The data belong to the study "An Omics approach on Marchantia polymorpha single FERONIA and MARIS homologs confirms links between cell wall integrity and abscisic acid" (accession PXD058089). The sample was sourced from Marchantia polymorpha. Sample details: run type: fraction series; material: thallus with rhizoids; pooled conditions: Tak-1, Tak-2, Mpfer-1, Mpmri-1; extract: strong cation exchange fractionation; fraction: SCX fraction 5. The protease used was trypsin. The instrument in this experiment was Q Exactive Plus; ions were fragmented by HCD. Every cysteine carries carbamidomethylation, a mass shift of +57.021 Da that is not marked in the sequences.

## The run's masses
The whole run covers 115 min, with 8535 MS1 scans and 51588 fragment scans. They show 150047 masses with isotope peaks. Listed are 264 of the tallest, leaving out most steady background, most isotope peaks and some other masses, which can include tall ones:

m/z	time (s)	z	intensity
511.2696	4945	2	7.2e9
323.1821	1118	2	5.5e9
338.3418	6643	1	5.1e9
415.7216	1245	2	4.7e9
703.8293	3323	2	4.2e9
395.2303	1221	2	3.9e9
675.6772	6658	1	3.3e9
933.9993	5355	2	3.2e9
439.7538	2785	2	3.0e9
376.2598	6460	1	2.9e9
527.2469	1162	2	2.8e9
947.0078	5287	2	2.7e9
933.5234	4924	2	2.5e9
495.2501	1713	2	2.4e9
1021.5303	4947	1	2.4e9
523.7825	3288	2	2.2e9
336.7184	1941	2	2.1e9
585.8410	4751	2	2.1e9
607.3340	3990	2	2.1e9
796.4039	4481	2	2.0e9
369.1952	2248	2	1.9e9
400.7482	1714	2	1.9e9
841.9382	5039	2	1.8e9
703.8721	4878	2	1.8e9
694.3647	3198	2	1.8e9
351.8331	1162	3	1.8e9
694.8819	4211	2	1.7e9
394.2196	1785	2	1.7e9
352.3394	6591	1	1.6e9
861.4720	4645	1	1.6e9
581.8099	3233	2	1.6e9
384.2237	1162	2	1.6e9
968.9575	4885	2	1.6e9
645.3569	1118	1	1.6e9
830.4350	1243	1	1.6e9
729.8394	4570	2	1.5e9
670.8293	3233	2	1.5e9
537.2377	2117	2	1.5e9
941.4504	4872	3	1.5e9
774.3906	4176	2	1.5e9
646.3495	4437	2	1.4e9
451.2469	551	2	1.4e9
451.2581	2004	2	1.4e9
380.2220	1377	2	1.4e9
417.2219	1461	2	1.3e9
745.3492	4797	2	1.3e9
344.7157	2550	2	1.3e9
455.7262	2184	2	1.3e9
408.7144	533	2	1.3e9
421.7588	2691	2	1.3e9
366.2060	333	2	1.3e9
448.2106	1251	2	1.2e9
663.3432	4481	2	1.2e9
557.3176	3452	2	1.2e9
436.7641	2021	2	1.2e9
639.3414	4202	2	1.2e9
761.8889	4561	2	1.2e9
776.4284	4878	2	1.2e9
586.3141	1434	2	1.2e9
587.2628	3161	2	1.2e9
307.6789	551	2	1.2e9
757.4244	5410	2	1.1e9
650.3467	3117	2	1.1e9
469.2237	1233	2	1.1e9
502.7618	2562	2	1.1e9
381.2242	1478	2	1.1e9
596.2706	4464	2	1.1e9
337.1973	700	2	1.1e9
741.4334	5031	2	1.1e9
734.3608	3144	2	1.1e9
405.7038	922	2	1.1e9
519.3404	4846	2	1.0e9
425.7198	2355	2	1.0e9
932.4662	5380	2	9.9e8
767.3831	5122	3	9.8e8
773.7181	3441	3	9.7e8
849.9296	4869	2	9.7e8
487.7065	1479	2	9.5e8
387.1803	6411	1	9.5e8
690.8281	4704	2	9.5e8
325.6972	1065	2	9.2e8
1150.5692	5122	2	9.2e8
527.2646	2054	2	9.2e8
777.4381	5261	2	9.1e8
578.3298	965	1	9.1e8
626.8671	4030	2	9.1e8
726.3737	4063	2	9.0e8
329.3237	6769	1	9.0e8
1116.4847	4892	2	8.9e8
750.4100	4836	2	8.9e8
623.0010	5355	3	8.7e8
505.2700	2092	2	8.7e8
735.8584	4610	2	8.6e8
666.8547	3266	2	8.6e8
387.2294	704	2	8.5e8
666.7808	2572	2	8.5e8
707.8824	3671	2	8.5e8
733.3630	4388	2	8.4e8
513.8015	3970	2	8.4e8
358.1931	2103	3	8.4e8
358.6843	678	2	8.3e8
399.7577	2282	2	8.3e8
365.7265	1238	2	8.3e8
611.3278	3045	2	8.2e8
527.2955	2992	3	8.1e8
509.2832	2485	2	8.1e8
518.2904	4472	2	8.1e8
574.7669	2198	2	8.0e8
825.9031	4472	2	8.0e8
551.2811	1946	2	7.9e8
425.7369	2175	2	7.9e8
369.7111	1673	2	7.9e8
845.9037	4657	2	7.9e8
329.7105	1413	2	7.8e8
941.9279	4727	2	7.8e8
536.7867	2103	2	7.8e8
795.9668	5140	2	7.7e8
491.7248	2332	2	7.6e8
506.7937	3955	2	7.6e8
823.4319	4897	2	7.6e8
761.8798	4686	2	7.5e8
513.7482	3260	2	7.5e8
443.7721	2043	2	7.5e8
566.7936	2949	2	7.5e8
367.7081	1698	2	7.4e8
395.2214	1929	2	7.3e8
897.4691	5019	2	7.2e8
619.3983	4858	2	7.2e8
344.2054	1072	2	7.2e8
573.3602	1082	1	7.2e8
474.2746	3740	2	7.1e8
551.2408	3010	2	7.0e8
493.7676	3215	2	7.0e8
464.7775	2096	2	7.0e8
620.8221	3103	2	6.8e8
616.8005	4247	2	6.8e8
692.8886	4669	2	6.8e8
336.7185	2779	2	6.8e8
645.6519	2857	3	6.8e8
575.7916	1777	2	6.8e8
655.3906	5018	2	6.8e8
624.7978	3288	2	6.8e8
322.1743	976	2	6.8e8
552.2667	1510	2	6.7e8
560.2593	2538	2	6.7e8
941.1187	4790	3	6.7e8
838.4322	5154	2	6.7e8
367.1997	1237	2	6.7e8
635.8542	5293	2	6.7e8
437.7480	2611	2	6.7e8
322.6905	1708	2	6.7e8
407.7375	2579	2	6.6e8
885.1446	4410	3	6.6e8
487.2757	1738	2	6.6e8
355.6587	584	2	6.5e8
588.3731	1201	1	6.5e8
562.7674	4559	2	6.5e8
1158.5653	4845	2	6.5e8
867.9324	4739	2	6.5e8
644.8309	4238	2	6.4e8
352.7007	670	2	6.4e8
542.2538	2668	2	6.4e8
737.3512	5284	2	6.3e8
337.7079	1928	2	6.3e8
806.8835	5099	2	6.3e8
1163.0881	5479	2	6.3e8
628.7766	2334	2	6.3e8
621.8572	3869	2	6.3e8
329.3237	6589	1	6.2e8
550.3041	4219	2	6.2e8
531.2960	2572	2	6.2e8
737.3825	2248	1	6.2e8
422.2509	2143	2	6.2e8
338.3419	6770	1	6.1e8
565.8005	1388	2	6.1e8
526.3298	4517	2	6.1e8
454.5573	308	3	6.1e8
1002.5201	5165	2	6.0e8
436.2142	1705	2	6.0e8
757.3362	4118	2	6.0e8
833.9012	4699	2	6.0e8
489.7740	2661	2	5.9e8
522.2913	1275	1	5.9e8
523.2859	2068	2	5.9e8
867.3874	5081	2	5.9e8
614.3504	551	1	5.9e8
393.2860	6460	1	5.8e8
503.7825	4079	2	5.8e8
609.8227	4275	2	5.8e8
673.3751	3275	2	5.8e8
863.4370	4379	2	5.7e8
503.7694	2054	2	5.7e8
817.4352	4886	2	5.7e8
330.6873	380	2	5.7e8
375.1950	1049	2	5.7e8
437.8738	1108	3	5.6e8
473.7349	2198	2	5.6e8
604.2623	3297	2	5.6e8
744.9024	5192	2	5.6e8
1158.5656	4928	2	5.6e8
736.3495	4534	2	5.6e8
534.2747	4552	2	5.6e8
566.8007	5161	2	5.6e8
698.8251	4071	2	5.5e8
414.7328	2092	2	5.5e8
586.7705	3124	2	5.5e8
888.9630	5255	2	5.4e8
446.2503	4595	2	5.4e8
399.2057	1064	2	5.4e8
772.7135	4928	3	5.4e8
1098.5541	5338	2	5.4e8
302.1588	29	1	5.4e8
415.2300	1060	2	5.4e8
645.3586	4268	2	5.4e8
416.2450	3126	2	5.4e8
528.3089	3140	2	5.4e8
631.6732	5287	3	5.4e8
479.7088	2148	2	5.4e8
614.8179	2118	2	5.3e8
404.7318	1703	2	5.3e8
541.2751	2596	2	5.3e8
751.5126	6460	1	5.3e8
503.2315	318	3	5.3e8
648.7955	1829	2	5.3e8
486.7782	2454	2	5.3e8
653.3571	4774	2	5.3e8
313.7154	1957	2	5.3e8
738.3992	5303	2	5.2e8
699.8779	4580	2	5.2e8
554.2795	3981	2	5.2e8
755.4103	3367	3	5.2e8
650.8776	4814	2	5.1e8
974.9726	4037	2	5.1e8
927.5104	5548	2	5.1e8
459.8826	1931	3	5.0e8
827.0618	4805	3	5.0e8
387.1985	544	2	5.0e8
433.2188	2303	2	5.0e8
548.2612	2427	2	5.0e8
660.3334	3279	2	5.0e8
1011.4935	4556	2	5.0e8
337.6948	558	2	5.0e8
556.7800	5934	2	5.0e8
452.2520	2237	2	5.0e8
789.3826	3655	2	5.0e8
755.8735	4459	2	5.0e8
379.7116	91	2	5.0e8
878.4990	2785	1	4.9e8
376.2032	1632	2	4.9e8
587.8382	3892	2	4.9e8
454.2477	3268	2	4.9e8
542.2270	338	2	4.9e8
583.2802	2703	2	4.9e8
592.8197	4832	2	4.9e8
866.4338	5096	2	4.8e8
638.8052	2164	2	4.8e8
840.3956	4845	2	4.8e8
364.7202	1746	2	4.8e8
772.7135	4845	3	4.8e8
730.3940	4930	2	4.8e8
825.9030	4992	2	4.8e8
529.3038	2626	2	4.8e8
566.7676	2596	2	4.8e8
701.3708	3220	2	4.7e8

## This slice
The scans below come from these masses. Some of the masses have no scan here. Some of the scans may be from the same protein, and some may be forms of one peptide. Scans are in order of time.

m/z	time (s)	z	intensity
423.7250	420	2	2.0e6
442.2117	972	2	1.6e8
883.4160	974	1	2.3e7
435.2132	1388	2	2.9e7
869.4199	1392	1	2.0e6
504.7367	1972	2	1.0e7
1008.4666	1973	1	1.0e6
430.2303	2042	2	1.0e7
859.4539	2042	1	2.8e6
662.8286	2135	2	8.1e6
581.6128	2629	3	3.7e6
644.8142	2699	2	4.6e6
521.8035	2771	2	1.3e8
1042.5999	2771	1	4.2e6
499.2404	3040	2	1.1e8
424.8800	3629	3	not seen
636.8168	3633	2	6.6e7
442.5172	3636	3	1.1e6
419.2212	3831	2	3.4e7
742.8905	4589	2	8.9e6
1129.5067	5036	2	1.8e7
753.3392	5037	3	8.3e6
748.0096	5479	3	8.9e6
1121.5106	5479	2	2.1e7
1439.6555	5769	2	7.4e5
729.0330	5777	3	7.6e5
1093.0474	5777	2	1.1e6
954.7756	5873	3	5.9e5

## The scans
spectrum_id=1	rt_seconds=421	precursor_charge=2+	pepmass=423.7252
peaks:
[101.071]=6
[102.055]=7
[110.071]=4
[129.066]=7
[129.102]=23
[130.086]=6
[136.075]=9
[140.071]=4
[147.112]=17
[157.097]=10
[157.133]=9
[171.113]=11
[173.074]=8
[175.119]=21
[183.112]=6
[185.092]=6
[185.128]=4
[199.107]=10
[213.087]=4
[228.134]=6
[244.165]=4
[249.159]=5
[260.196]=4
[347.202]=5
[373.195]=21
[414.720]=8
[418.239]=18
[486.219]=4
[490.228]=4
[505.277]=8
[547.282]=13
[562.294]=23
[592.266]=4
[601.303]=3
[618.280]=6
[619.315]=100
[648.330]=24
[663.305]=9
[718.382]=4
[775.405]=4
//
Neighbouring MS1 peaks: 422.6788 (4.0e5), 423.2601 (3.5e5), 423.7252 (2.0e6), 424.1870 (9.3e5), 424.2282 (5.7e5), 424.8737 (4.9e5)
Putative peptide: AGVGGSATAR, high
Source protein: PCI domain-containing protein (AXG93_209s1280, A0A176VHL2)
Peak assignments: y1 175.12, y3 347.20, y4 418.24, y5 505.28, y6 562.29, y7 619.32, y8 718.38, y9 775.41, b2 129.07, b3 228.13, a2 101.07, prec-H2O 2+ 414.72, GV-CO internal 129.10, GV internal 157.10

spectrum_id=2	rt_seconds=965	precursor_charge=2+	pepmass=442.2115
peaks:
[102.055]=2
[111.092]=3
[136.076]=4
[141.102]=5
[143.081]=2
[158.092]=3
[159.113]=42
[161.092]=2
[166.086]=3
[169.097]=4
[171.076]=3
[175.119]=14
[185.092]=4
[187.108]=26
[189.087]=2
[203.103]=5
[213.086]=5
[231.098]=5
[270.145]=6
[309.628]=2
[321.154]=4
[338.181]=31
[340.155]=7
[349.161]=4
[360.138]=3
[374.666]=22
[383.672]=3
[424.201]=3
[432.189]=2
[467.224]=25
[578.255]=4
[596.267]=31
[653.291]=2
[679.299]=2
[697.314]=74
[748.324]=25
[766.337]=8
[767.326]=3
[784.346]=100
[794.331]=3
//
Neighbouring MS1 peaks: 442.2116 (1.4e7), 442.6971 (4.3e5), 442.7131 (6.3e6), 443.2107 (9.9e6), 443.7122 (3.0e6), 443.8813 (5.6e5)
Putative peptide: VSTEEYR, high
Source protein: phosphoenolpyruvate carboxylase (AXG93_2442s1010, A0A176VE82)
Peak assignments: y1 175.12, y2 338.18, y3 467.22, y4 596.27, y5 697.31, y5 2+ 349.16, y6 784.35, b2 187.11, y1-NH3 158.09, y2-NH3 321.15, y4-H2O 578.26, y5-H2O 679.30, y5-H2O 2+ 340.16, y6-H2O 766.34, y6-NH3 767.33, y6-H2O 2+ 383.67, b2-H2O 169.10, b3-H2O 270.15, a2 159.11, ST-CO internal 161.09, ST-H2O internal 171.08, ST internal 189.09, TE-CO internal 203.10, TE-H2O internal 213.09, TE internal 231.10, TEE internal 360.14, Imm-E 102.06, Imm-Y 136.08

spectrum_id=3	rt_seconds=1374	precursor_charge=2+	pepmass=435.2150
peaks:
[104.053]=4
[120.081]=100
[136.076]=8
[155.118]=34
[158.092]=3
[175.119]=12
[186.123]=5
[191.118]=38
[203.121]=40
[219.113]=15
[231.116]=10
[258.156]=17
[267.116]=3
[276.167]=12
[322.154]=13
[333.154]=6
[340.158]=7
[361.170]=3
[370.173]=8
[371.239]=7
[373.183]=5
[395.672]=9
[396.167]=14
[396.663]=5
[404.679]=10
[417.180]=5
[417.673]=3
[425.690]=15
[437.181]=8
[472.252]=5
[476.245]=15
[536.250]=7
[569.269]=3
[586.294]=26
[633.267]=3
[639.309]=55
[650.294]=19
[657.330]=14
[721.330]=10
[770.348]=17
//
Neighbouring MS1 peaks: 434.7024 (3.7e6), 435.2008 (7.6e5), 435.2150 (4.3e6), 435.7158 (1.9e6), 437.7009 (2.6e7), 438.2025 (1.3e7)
Putative peptide: VMYAETR, high
Source protein: phosphoenolpyruvate carboxylase (AXG93_2442s1010, A0A176VE82)
Peak assignments: y1 175.12, y2 276.17, y4 476.25, y5 639.31, y6 770.35, b2 231.12, y1-NH3 158.09, y2-H2O 258.16, a2 203.12, Imm-M 104.05, Imm-Y 136.08
Probable co-eluting peptide: FANVDM(+15.99)R [z=2] - b2 219.11, y2 322.15, b3 333.15, y3 437.18, y4 536.25, y5 650.29, y6 721.33

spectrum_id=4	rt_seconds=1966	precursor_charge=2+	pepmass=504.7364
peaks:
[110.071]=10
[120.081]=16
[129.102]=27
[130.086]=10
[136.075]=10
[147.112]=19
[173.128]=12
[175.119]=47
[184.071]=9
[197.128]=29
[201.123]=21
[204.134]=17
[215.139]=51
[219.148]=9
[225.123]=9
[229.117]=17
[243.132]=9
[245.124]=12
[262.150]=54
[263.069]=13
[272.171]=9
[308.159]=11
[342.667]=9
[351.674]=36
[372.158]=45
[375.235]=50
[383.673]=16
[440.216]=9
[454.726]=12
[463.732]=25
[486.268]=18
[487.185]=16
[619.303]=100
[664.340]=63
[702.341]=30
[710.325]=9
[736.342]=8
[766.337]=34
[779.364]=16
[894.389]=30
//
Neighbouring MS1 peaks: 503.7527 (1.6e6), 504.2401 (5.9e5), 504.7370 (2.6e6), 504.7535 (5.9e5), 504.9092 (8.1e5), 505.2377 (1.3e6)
Putative peptide: ELM(+15.99)DEISR, high
Source protein: phosphoenolpyruvate carboxylase (AXG93_2442s1010, A0A176VE82)
Peak assignments: y1 175.12, y2 262.15, y3 375.24, y5 619.30, y6 766.34, y6 2+ 383.67, y7 2+ 440.22, b2 243.13, y2-NH3 245.12, y4-H2O 486.27, y6-CH4SO 702.34, y6-CH4SO 2+ 351.67, b2-H2O 225.12, b3-H2O 372.16, b4-H2O 487.19, a2 215.14, IS-CO internal 173.13, IS internal 201.12, M(+15.99)D internal 263.07

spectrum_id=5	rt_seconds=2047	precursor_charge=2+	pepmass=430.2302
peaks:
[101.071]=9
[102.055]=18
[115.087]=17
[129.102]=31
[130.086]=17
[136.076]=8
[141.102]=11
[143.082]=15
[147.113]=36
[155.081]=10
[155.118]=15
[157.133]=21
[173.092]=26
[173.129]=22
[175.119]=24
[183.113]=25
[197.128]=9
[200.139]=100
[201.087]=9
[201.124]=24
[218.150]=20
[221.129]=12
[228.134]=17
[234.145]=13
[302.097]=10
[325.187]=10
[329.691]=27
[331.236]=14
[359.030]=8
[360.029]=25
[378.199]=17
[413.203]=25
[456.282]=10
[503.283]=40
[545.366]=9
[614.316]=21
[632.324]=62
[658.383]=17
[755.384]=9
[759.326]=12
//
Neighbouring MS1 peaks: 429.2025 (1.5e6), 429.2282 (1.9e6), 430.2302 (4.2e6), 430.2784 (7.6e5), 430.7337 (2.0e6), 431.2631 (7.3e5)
Putative peptide: NLEGDLAK, high
Source protein: Pantoate--beta-alanine ligase (Mp_3g05500, A0AAF6AXQ0)
Peak assignments: y1 147.11, y2 218.15, y3 331.24, y5 503.28, y6 632.32, b2 228.13, y1-H2O 129.10, y1-NH3 130.09, y2-NH3 201.12, y6-H2O 614.32, a2 200.14, EGD internal 302.10, Imm-E 102.06

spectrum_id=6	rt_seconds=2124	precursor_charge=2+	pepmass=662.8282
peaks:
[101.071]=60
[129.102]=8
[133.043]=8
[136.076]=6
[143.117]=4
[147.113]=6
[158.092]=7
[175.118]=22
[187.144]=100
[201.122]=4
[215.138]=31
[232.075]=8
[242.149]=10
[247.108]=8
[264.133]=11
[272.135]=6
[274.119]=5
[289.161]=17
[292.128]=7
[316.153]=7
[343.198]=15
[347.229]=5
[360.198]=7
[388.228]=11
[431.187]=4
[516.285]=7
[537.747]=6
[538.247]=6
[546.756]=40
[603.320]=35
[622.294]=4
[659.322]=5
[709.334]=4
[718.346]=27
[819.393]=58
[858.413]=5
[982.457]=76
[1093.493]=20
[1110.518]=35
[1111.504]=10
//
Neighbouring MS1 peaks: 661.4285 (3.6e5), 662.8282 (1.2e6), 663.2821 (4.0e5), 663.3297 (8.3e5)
Putative peptide: TLQYTDSQVNR, high
Source protein: Uncharacterized protein (AXG93_4225s1380, A0A176WSM7)
Peak assignments: y1 175.12, y2 289.16, y3 388.23, y4 516.29, y5 603.32, y6 718.35, y7 819.39, y8 982.46, y9 1110.52, b2 215.14, b3 343.20, y1-NH3 158.09, y2-NH3 272.14, y9-NH3 1093.49, y9-H2O 2+ 546.76, a2 187.14, LQ internal 242.15, QY-CO internal 264.13, QY internal 292.13, Imm-Q 101.07, Imm-Y 136.08

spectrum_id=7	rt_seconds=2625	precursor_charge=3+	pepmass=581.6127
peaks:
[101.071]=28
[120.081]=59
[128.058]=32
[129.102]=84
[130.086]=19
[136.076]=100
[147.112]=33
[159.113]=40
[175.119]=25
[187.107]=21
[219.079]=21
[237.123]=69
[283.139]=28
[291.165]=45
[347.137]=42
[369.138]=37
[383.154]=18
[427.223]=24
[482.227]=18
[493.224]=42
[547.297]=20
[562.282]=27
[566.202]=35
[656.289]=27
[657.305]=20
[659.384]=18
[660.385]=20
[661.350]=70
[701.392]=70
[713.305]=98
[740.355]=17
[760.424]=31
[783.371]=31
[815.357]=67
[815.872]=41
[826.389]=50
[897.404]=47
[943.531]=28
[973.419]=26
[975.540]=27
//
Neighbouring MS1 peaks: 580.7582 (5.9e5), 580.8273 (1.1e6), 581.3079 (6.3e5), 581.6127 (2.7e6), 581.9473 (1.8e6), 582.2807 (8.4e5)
Putative peptide: IN(+0.98)GKQEVM(+15.99)IGYSDSGK, medium
Source protein: phosphoenolpyruvate carboxylase (AXG93_2442s1010, A0A176VE82), if the peptide is right
Peak assignments: y1 147.11, y3 291.17, y5 493.22, y6 656.29, y7 713.31, y8 826.39, y9 973.42, y1-H2O 129.10, y1-NH3 130.09, y2-NH3 187.11, Imm-Q 101.07, Imm-Y 136.08

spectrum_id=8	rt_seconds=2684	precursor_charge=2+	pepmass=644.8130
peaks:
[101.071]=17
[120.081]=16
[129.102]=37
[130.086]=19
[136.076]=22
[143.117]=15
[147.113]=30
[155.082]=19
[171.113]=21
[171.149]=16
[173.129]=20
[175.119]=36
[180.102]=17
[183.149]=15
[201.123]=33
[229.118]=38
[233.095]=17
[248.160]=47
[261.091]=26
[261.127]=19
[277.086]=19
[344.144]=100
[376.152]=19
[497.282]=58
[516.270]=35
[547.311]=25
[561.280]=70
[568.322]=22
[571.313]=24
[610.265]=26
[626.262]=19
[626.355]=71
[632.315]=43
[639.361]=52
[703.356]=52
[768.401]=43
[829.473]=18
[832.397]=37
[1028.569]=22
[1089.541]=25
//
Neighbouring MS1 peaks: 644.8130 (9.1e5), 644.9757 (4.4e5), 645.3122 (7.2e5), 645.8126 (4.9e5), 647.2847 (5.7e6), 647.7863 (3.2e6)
Putative peptide: LDDLEAAPAAM(+15.99)R, high
Source protein: phosphoenolpyruvate carboxylase (AXG93_2442s1010, A0A176VE82)
Peak assignments: y1 175.12, y5 561.28, y6 632.32, y7 703.36, y8 832.40, b2 229.12, b3 344.14, y5-CH4SO 497.28, y6-CH4SO 568.32, y7-CH4SO 639.36, y8-CH4SO 768.40, a2 201.12

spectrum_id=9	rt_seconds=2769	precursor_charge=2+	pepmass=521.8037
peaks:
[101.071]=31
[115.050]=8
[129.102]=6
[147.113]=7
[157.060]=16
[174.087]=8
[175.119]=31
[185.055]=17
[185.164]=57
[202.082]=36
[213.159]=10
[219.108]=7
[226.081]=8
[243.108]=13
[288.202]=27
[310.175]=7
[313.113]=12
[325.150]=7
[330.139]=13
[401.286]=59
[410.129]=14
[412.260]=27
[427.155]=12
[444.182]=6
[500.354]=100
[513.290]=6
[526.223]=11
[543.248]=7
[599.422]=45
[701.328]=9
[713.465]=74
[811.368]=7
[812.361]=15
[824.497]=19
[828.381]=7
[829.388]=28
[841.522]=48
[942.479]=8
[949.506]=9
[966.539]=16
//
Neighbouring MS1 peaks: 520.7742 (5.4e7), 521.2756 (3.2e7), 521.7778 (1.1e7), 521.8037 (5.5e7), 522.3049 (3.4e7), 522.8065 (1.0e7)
Putative peptide: SNQNVVLLR, high
Source protein: phosphoenolpyruvate carboxylase (AXG93_2442s1010, A0A176VE82)
Peak assignments: y1 175.12, y2 288.20, y3 401.29, y4 500.35, y5 599.42, y6 713.47, y7 841.52, b2 202.08, b3 330.14, b4 444.18, b5 543.25, y7-NH3 824.50, b2-NH3 185.06, b3-NH3 313.11, b4-NH3 427.16, b5-NH3 526.22, a2 174.09, prec-NH3 2+ 513.29, VL-CO internal 185.16, VL internal 213.16, NQ internal 243.11, Imm-Q 101.07

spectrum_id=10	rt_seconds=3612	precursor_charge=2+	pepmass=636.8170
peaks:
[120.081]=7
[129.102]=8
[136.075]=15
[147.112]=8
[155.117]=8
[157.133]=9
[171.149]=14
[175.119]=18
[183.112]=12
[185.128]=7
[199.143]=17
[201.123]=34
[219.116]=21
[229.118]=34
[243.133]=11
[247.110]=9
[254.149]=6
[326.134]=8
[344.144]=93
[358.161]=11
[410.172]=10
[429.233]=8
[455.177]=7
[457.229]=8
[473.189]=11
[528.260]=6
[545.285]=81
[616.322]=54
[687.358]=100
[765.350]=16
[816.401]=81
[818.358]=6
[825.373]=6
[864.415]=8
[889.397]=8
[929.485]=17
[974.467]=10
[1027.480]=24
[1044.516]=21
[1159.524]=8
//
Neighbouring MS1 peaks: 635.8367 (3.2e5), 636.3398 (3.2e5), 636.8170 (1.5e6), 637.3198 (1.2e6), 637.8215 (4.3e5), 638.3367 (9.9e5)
Against scan 8, the neutral mass is about 15.99 Da lighter. The peaks in common include that scan's b2, b3 and y1. Shifted by that mass: scan 8's y5 to 545.29, y6 to 616.32, y7 to 687.36, y8 to 816.40.
Putative peptide: LDDLEAAPAAMR, high
Source protein: phosphoenolpyruvate carboxylase (AXG93_2442s1010, A0A176VE82)
Peak assignments: y1 175.12, y5 545.29, y6 616.32, y7 687.36, y8 816.40, y9 929.49, y10 1044.52, b2 229.12, b3 344.14, b4 457.23, y5-NH3 528.26, y10-NH3 1027.48, b3-H2O 326.13, a2 201.12, a4 429.23, LE internal 243.13, DLE internal 358.16, DDLE internal 473.19

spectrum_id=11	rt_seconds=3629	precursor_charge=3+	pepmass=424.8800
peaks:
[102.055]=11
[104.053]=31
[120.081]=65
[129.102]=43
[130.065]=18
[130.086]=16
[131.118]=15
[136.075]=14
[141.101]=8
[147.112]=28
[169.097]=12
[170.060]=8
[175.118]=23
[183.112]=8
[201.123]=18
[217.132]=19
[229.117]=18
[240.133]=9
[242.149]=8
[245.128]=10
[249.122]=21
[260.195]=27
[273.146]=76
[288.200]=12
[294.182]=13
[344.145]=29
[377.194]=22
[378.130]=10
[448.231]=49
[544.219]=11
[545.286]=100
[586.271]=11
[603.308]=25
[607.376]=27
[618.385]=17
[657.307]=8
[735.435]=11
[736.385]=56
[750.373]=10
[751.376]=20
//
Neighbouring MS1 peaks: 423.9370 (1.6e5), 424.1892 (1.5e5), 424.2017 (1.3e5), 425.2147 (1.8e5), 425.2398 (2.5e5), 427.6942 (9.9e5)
Same neutral mass as scan 10, at another charge and at about the same time. Shared peaks include that scan's b2, b3, y1 and y5.
Putative peptide: LDDLEAAPAAMR, high
Source protein: phosphoenolpyruvate carboxylase (AXG93_2442s1010, A0A176VE82)
Peak assignments: y1 175.12, y3 377.19, y4 448.23, y5 545.29, y5 2+ 273.15, b2 229.12, b3 344.15, b5 586.27, b6 657.31, a2 201.12, AP-CO internal 141.10, AP internal 169.10, AAP internal 240.13, Imm-E 102.06, Imm-M 104.05

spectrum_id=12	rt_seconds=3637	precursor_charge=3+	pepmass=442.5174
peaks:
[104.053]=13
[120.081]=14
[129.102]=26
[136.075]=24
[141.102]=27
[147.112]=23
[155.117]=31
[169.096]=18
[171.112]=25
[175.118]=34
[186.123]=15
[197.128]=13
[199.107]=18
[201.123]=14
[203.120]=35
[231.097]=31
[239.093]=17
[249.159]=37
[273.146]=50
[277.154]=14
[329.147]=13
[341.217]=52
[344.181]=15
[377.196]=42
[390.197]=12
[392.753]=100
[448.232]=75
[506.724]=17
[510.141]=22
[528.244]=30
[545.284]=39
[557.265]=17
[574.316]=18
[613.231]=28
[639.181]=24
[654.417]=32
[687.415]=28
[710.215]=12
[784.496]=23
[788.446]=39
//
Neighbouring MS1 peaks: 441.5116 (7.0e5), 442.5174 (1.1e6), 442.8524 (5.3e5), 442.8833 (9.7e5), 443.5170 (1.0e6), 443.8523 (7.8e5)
Relative to scan 10, the neutral mass is about 52.91 Da heavier. The peaks in common include scan 10's y1 and y5. Moved by the same mass: that scan's b4 to 510.14.
Putative peptide: LDDLEAAPAAMR with an iron(III) ion in place of three protons (+52.911 Da); the site is not settled, fairly high
Source protein: phosphoenolpyruvate carboxylase (AXG93_2442s1010, A0A176VE82)
Peak assignments: y1 175.12, y3 377.20, y4 448.23, y5 545.28, y5 2+ 273.15, y7 2+ 344.18, b4 510.14, b5 639.18, b6 710.22, a2 201.12, Imm-M 104.05

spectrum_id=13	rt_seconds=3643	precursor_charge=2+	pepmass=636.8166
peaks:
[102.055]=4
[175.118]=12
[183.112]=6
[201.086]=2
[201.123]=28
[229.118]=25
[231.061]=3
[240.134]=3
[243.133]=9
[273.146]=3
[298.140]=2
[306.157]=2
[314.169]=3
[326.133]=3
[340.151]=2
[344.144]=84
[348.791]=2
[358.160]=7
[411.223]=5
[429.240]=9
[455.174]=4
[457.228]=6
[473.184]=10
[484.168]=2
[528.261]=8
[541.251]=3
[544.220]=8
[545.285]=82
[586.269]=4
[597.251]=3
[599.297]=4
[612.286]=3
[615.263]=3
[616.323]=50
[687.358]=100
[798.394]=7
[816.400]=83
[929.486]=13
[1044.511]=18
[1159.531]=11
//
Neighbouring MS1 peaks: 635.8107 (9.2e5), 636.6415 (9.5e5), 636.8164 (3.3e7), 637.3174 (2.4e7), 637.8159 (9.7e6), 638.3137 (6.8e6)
Same neutral mass as scan 11, in a different charge state and at about the same time. Shared peaks include that scan's b2, b3, b5, y1 and y5.
Putative peptide: LDDLEAAPAAMR, high
Source protein: phosphoenolpyruvate carboxylase (AXG93_2442s1010, A0A176VE82)
Peak assignments: y1 175.12, y2 306.16, y5 545.29, y6 616.32, y7 687.36, y8 816.40, y9 929.49, y10 1044.51, y11 1159.53, b2 229.12, b3 344.14, b4 457.23, b5 586.27, y5-NH3 528.26, y6-NH3 599.30, y8-H2O 798.39, b3-H2O 326.13, a2 201.12, EA internal 201.09, DD internal 231.06, AAP internal 240.13, LE internal 243.13, LEA internal 314.17, DLE-H2O internal 340.15, DLE internal 358.16, DDLE internal 473.18, Imm-E 102.06

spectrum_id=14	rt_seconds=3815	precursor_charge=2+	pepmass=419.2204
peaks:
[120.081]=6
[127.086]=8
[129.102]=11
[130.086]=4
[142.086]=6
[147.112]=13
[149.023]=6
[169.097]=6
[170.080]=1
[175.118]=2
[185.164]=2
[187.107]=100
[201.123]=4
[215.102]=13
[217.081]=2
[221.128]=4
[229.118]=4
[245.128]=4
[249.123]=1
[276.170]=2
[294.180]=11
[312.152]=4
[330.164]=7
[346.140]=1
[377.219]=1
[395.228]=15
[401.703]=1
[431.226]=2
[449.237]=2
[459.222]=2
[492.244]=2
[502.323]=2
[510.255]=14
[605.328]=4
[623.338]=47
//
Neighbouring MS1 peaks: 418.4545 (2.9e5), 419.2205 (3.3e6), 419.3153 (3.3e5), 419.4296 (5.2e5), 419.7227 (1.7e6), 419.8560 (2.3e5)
Putative peptide: DVLDTFK, high
Source protein: phosphoenolpyruvate carboxylase (AXG93_2442s1010, A0A176VE82)
Peak assignments: y1 147.11, y2 294.18, y3 395.23, y4 510.26, y5 623.34, b2 215.10, y1-H2O 129.10, y1-NH3 130.09, y2-H2O 276.17, y3-H2O 377.22, y4-H2O 492.24, y5-H2O 605.33, a2 187.11, LD-CO internal 201.12, DT internal 217.08, TF-CO internal 221.13, LD internal 229.12, TF internal 249.12, LDT-H2O internal 312.15, LDT internal 330.16, Imm-F 120.08

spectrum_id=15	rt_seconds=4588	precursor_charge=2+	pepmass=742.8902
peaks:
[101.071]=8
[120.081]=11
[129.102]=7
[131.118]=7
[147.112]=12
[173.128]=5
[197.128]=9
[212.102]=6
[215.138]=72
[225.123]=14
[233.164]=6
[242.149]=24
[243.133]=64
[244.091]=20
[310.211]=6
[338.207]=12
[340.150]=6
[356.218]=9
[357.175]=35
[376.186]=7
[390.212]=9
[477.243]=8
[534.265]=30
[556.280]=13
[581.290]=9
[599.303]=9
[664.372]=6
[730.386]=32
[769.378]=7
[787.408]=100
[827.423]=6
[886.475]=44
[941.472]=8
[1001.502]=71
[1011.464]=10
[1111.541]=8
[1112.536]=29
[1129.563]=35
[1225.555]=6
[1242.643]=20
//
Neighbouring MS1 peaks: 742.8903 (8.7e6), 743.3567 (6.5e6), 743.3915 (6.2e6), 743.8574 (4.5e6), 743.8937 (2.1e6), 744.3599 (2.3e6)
Putative peptide: EIIQDVGPVGSGWK, high
Source protein: Aldehyde dehydrogenase domain-containing protein (Mp_6g07270, A0AAF6BPG2)
Peak assignments: y1 147.11, y3 390.21, y4 477.24, y5 534.27, y7 730.39, y8 787.41, y9 886.48, y10 1001.50, y11 1129.56, y12 1242.64, b2 243.13, b3 356.22, b5 599.30, y1-H2O 129.10, y11-H2O 1111.54, y11-NH3 1112.54, y11-H2O 2+ 556.28, b2-H2O 225.12, b3-H2O 338.21, b5-H2O 581.29, a2 215.14, PV internal 197.13, IQ internal 242.15, QD internal 244.09, IQD internal 357.18, Imm-Q 101.07

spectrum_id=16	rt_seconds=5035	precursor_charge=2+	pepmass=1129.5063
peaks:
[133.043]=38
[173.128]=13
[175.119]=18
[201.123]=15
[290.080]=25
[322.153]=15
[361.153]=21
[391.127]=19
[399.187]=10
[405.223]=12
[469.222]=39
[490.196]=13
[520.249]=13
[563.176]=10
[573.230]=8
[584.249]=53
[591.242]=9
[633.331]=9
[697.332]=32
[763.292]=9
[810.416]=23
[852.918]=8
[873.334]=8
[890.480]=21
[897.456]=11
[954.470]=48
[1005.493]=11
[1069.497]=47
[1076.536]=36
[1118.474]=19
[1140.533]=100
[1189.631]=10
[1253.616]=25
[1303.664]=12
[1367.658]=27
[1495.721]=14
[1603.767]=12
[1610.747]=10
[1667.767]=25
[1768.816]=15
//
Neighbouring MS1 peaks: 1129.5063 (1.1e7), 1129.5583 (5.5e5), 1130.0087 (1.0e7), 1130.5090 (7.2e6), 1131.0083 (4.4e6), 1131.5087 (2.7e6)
Putative peptide: SLCETGDQNIADGSLLDFM(+15.99)R, high
Source protein: phosphoenolpyruvate carboxylase (AXG93_2442s1010, A0A176VE82)
Peak assignments: y1 175.12, y2 322.15, y3 469.22, y4 584.25, y5 697.33, y6 810.42, y7 897.46, y8 954.47, y9 1069.50, y10 1140.53, y11 1253.62, y12 1367.66, y13 1495.72, y14 1610.75, y15 1667.77, y16 1768.82, b2 201.12, b3 361.15, b4 490.20, b5 591.24, b7 763.29, b10 1118.47, y3-CH4SO 405.22, y4-CH4SO 520.25, y5-CH4SO 633.33, y9-CH4SO 1005.49, y10-CH4SO 1076.54, y12-CH4SO 1303.66, y15-CH4SO 1603.77, b5-H2O 573.23, b8-H2O 873.33, a2 173.13, CE internal 290.08, CET internal 391.13, Imm-C(cam) 133.04

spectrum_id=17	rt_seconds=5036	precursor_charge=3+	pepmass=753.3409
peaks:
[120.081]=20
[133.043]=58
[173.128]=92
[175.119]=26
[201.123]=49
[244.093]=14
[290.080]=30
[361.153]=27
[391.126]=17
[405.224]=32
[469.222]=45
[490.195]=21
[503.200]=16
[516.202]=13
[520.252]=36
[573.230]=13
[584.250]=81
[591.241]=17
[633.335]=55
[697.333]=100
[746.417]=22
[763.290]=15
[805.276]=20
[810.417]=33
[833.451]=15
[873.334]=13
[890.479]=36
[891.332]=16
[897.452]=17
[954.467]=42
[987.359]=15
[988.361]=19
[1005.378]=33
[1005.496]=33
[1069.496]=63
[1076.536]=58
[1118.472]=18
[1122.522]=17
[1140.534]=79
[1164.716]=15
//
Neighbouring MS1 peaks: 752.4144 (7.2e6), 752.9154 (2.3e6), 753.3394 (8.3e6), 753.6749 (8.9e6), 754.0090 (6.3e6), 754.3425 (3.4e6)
Same neutral mass as scan 16, at another charge and at about the same time. The peaks in common include that scan's y3, y4, y5, y6, y7, y8, y9 and y10.
Putative peptide: SLCETGDQNIADGSLLDFM(+15.99)R, high
Source protein: phosphoenolpyruvate carboxylase (AXG93_2442s1010, A0A176VE82)
Peak assignments: y1 175.12, y3 469.22, y4 584.25, y5 697.33, y6 810.42, y7 897.45, y8 954.47, y9 1069.50, y10 1140.53, b2 201.12, b3 361.15, b4 490.20, b5 591.24, b7 763.29, b10 1118.47, y3-CH4SO 405.22, y4-CH4SO 520.25, y5-CH4SO 633.34, y6-CH4SO 746.42, y7-CH4SO 833.45, y9-CH4SO 1005.50, y10-CH4SO 1076.54, y10-H2O 1122.52, b5-H2O 573.23, b8-H2O 873.33, b9-NH3 988.36, a2 173.13, DQ internal 244.09, CE internal 290.08, CET internal 391.13, Imm-F 120.08, Imm-C(cam) 133.04

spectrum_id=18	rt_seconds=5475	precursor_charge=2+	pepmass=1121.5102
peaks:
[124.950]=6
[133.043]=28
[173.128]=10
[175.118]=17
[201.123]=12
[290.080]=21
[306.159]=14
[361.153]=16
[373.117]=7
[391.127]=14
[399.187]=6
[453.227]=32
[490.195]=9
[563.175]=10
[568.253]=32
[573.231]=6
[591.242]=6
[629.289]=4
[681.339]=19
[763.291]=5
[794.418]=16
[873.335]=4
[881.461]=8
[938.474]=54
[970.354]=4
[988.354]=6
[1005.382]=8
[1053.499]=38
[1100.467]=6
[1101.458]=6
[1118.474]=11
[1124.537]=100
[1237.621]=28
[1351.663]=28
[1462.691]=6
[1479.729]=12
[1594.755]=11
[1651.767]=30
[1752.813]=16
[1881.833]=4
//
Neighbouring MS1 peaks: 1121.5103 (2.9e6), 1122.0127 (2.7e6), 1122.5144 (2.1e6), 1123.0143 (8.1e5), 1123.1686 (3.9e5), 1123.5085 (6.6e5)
Compared with scan 16, this peptide measures about 15.99 Da lighter. Recurring here: scan 16's b2, b3, b4, b5, b7, b10 and y1. Moved by the same mass: that scan's y2 to 306.16, y3 to 453.23, y4 to 568.25, y5 to 681.34, y6 to 794.42.
Putative peptide: SLCETGDQNIADGSLLDFMR, high
Source protein: phosphoenolpyruvate carboxylase (AXG93_2442s1010, A0A176VE82)
Peak assignments: y1 175.12, y2 306.16, y3 453.23, y4 568.25, y5 681.34, y6 794.42, y8 938.47, y9 1053.50, y10 1124.54, y11 1237.62, y12 1351.66, y13 1479.73, y14 1594.76, y15 1651.77, y16 1752.81, b2 201.12, b3 361.15, b4 490.20, b5 591.24, b7 763.29, b9 1005.38, b10 1118.47, y13-NH3 1462.69, b5-H2O 573.23, b8-H2O 873.34, b10-H2O 1100.47, b10-NH3 1101.46, a2 173.13, CE internal 290.08, CET-H2O internal 373.12, CET internal 391.13, Imm-C(cam) 133.04

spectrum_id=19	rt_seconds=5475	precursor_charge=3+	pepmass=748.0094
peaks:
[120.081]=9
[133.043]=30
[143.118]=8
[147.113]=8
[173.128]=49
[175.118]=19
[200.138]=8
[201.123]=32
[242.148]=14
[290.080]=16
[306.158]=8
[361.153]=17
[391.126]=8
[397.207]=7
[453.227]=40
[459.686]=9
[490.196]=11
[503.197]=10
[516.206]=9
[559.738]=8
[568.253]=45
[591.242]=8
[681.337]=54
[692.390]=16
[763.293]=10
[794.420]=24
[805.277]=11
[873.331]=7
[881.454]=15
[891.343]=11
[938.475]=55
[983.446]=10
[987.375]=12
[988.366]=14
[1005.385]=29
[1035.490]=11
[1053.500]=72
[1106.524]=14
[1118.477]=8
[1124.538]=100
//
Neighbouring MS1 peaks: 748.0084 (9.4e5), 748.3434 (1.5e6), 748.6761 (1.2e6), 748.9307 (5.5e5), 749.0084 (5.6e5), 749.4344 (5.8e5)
The same neutral mass as scan 18, in a different charge state and at about the same time. Shared peaks include scan 18's y2, y3, y4, y5, y6, y8, y9 and y10.
Putative peptide: SLCETGDQNIADGSLLDFMR, high
Source protein: phosphoenolpyruvate carboxylase (AXG93_2442s1010, A0A176VE82)
Peak assignments: y1 175.12, y2 306.16, y3 453.23, y4 568.25, y5 681.34, y6 794.42, y7 881.45, y8 938.48, y9 1053.50, y10 1124.54, b2 201.12, b3 361.15, b4 490.20, b5 591.24, b7 763.29, b8 891.34, b9 1005.39, b10 1118.48, y9-H2O 1035.49, y10-H2O 1106.52, b8-H2O 873.33, b9-H2O 987.38, b9-NH3 988.37, a2 173.13, CE internal 290.08, CET internal 391.13, Imm-F 120.08, Imm-C(cam) 133.04

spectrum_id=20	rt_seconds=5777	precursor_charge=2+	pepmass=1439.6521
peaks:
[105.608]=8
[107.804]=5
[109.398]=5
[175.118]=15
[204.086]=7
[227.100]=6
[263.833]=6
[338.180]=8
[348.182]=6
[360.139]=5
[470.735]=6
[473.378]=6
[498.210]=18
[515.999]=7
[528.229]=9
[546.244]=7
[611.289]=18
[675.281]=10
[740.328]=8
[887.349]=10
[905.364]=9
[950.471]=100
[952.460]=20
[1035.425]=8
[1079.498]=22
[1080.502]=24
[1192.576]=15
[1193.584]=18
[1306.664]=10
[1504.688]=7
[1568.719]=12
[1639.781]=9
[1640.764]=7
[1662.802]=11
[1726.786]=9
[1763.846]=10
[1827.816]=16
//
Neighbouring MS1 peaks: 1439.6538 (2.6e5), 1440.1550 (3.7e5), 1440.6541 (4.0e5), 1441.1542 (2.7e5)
Putative peptide: SDITEEETFTSADM(+15.99)ILEPLELCYR, fairly high
Source protein: phosphoenolpyruvate carboxylase (AXG93_2442s1010, A0A176VE82)
Peak assignments: y1 175.12, y2 338.18, y3 498.21, y4 611.29, y5 740.33, y7 950.47, y8 1079.50, y9 1192.58, b5 546.24, b6 675.28, b8 905.36, b5-H2O 528.23, b8-H2O 887.35, EP internal 227.10, TEE internal 360.14, y8 iso1 1080.50, y9 iso1 1193.58

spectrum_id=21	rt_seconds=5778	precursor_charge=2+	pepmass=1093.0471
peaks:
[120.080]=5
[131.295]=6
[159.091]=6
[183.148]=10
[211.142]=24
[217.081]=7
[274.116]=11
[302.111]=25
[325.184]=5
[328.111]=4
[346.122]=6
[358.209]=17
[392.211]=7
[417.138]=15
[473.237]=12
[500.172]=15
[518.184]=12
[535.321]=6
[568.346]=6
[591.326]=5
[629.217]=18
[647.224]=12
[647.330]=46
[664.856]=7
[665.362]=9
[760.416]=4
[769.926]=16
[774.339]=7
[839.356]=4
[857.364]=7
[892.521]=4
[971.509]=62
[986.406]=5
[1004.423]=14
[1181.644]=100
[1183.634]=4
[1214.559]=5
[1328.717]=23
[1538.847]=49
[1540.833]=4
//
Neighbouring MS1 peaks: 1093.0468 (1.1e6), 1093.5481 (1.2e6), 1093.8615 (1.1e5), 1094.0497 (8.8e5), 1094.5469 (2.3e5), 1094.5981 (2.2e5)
Putative peptide: DWDTEPLFPLPNLPSASTGK, high
Source protein: PCI domain-containing protein (AXG93_209s1280, A0A176VHL2)
Peak assignments: y4 392.21, y7 647.33, y8 760.42, y10 971.51, y12 1181.64, y12 2+ 591.33, y13 1328.72, y13 2+ 664.86, y15 1538.85, y15 2+ 769.93, b2 302.11, b3 417.14, b4 518.18, b5 647.22, b7 857.36, b8 1004.42, b10 1214.56, b4-H2O 500.17, b5-H2O 629.22, b7-H2O 839.36, a2 274.12, PL-CO internal 183.15, PL internal 211.14, DT internal 217.08, LPN internal 325.18, DTE-H2O internal 328.11, DTE internal 346.12, PLF internal 358.21, PLPNL internal 535.32, PLFPL internal 568.35, Imm-F 120.08, Imm-W 159.09, y13 2+ iso1 665.36

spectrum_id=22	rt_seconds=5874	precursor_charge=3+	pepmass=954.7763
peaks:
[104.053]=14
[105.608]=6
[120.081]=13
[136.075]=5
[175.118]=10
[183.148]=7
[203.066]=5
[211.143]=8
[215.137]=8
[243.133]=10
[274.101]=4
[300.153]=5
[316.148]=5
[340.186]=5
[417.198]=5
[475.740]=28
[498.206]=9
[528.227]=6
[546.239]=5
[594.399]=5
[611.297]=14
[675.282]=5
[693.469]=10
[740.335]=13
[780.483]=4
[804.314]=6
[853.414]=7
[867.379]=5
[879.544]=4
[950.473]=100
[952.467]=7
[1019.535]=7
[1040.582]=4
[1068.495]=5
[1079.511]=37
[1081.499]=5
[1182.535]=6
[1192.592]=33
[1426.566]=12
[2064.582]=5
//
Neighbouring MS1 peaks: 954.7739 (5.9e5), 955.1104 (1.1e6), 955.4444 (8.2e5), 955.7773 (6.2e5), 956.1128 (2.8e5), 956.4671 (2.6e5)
Compared with scan 20, the neutral mass is about 15.98 Da lighter. The peaks in common include scan 20's b6, y1, y3, y4, y5, y7, y8 and y9.
Putative peptide: SDITEEETFTSADMILEPLELCYR, high
Source protein: phosphoenolpyruvate carboxylase (AXG93_2442s1010, A0A176VE82)
Peak assignments: y1 175.12, y3 498.21, y4 611.30, y5 740.34, y6 853.41, y7 950.47, y7 2+ 475.74, y8 1079.51, y9 1192.59, b2 203.07, b3 316.15, b4 417.20, b5 546.24, b6 675.28, b7 804.31, b13 1426.57, b5-H2O 528.23, PL-CO internal 183.15, PL internal 211.14, IT internal 215.14, LE internal 243.13, SAD internal 274.10, LEP internal 340.19, Imm-M 104.05, Imm-F 120.08, Imm-Y 136.08

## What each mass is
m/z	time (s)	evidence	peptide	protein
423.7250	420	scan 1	AGVGGSATAR	PCI domain-containing protein (A0A176VHL2)
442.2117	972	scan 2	VSTEEYR	phosphoenolpyruvate carboxylase (A0A176VE82)
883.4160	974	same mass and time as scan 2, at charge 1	VSTEEYR	phosphoenolpyruvate carboxylase (A0A176VE82)
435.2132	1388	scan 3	VMYAETR	phosphoenolpyruvate carboxylase (A0A176VE82)
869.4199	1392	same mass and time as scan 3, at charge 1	VMYAETR	phosphoenolpyruvate carboxylase (A0A176VE82)
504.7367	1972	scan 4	ELM(+15.99)DEISR	phosphoenolpyruvate carboxylase (A0A176VE82)
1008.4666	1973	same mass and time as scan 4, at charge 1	ELM(+15.99)DEISR	phosphoenolpyruvate carboxylase (A0A176VE82)
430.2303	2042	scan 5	NLEGDLAK	Pantoate--beta-alanine ligase (A0AAF6AXQ0)
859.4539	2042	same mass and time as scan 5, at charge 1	NLEGDLAK	Pantoate--beta-alanine ligase (A0AAF6AXQ0)
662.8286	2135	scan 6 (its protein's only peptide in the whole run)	TLQYTDSQVNR	Uncharacterized protein (A0A176WSM7) (rests on one peptide)
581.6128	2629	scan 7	IN(+0.98)GKQEVM(+15.99)IGYSDSGK (uncertain)	phosphoenolpyruvate carboxylase (A0A176VE82), if the peptide is right
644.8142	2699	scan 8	LDDLEAAPAAM(+15.99)R	phosphoenolpyruvate carboxylase (A0A176VE82)
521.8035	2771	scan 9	SNQNVVLLR	phosphoenolpyruvate carboxylase (A0A176VE82)
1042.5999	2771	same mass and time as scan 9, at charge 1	SNQNVVLLR	phosphoenolpyruvate carboxylase (A0A176VE82)
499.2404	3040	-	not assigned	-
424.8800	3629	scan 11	LDDLEAAPAAMR	phosphoenolpyruvate carboxylase (A0A176VE82)
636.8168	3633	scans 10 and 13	LDDLEAAPAAMR	phosphoenolpyruvate carboxylase (A0A176VE82)
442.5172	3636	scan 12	LDDLEAAPAAMR with an iron(III) ion in place of three protons (+52.911 Da); the site is not settled	phosphoenolpyruvate carboxylase (A0A176VE82)
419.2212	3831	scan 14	DVLDTFK	phosphoenolpyruvate carboxylase (A0A176VE82)
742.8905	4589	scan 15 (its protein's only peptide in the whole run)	EIIQDVGPVGSGWK	Aldehyde dehydrogenase domain-containing protein (A0AAF6BPG2) (rests on one peptide)
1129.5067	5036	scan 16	SLCETGDQNIADGSLLDFM(+15.99)R	phosphoenolpyruvate carboxylase (A0A176VE82)
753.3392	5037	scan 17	SLCETGDQNIADGSLLDFM(+15.99)R	phosphoenolpyruvate carboxylase (A0A176VE82)
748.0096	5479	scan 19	SLCETGDQNIADGSLLDFMR	phosphoenolpyruvate carboxylase (A0A176VE82)
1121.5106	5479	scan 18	SLCETGDQNIADGSLLDFMR	phosphoenolpyruvate carboxylase (A0A176VE82)
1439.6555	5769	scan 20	SDITEEETFTSADM(+15.99)ILEPLELCYR	phosphoenolpyruvate carboxylase (A0A176VE82)
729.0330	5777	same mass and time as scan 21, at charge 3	DWDTEPLFPLPNLPSASTGK	PCI domain-containing protein (A0A176VHL2)
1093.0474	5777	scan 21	DWDTEPLFPLPNLPSASTGK	PCI domain-containing protein (A0A176VHL2)
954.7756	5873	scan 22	SDITEEETFTSADMILEPLELCYR	phosphoenolpyruvate carboxylase (A0A176VE82)

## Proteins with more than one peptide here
- Scans 1 and 21: 2 peptides of PCI domain-containing protein (AXG93_209s1280, A0A176VHL2). These scans cover residues 640-659 and 829-838 of its 1151 residues.
- Scans 2, 3, 4, 8, 9, 10, 11, 12, 13, 14, 16, 17, 18, 19, 20 and 22: 8 peptides of phosphoenolpyruvate carboxylase (AXG93_2442s1010, A0A176VE82). These scans cover residues 662-705, 777-783, 832-843, 979-993, 1069-1077 and 1126-1132 of its 1279 residues. Scan 7 may belong here too.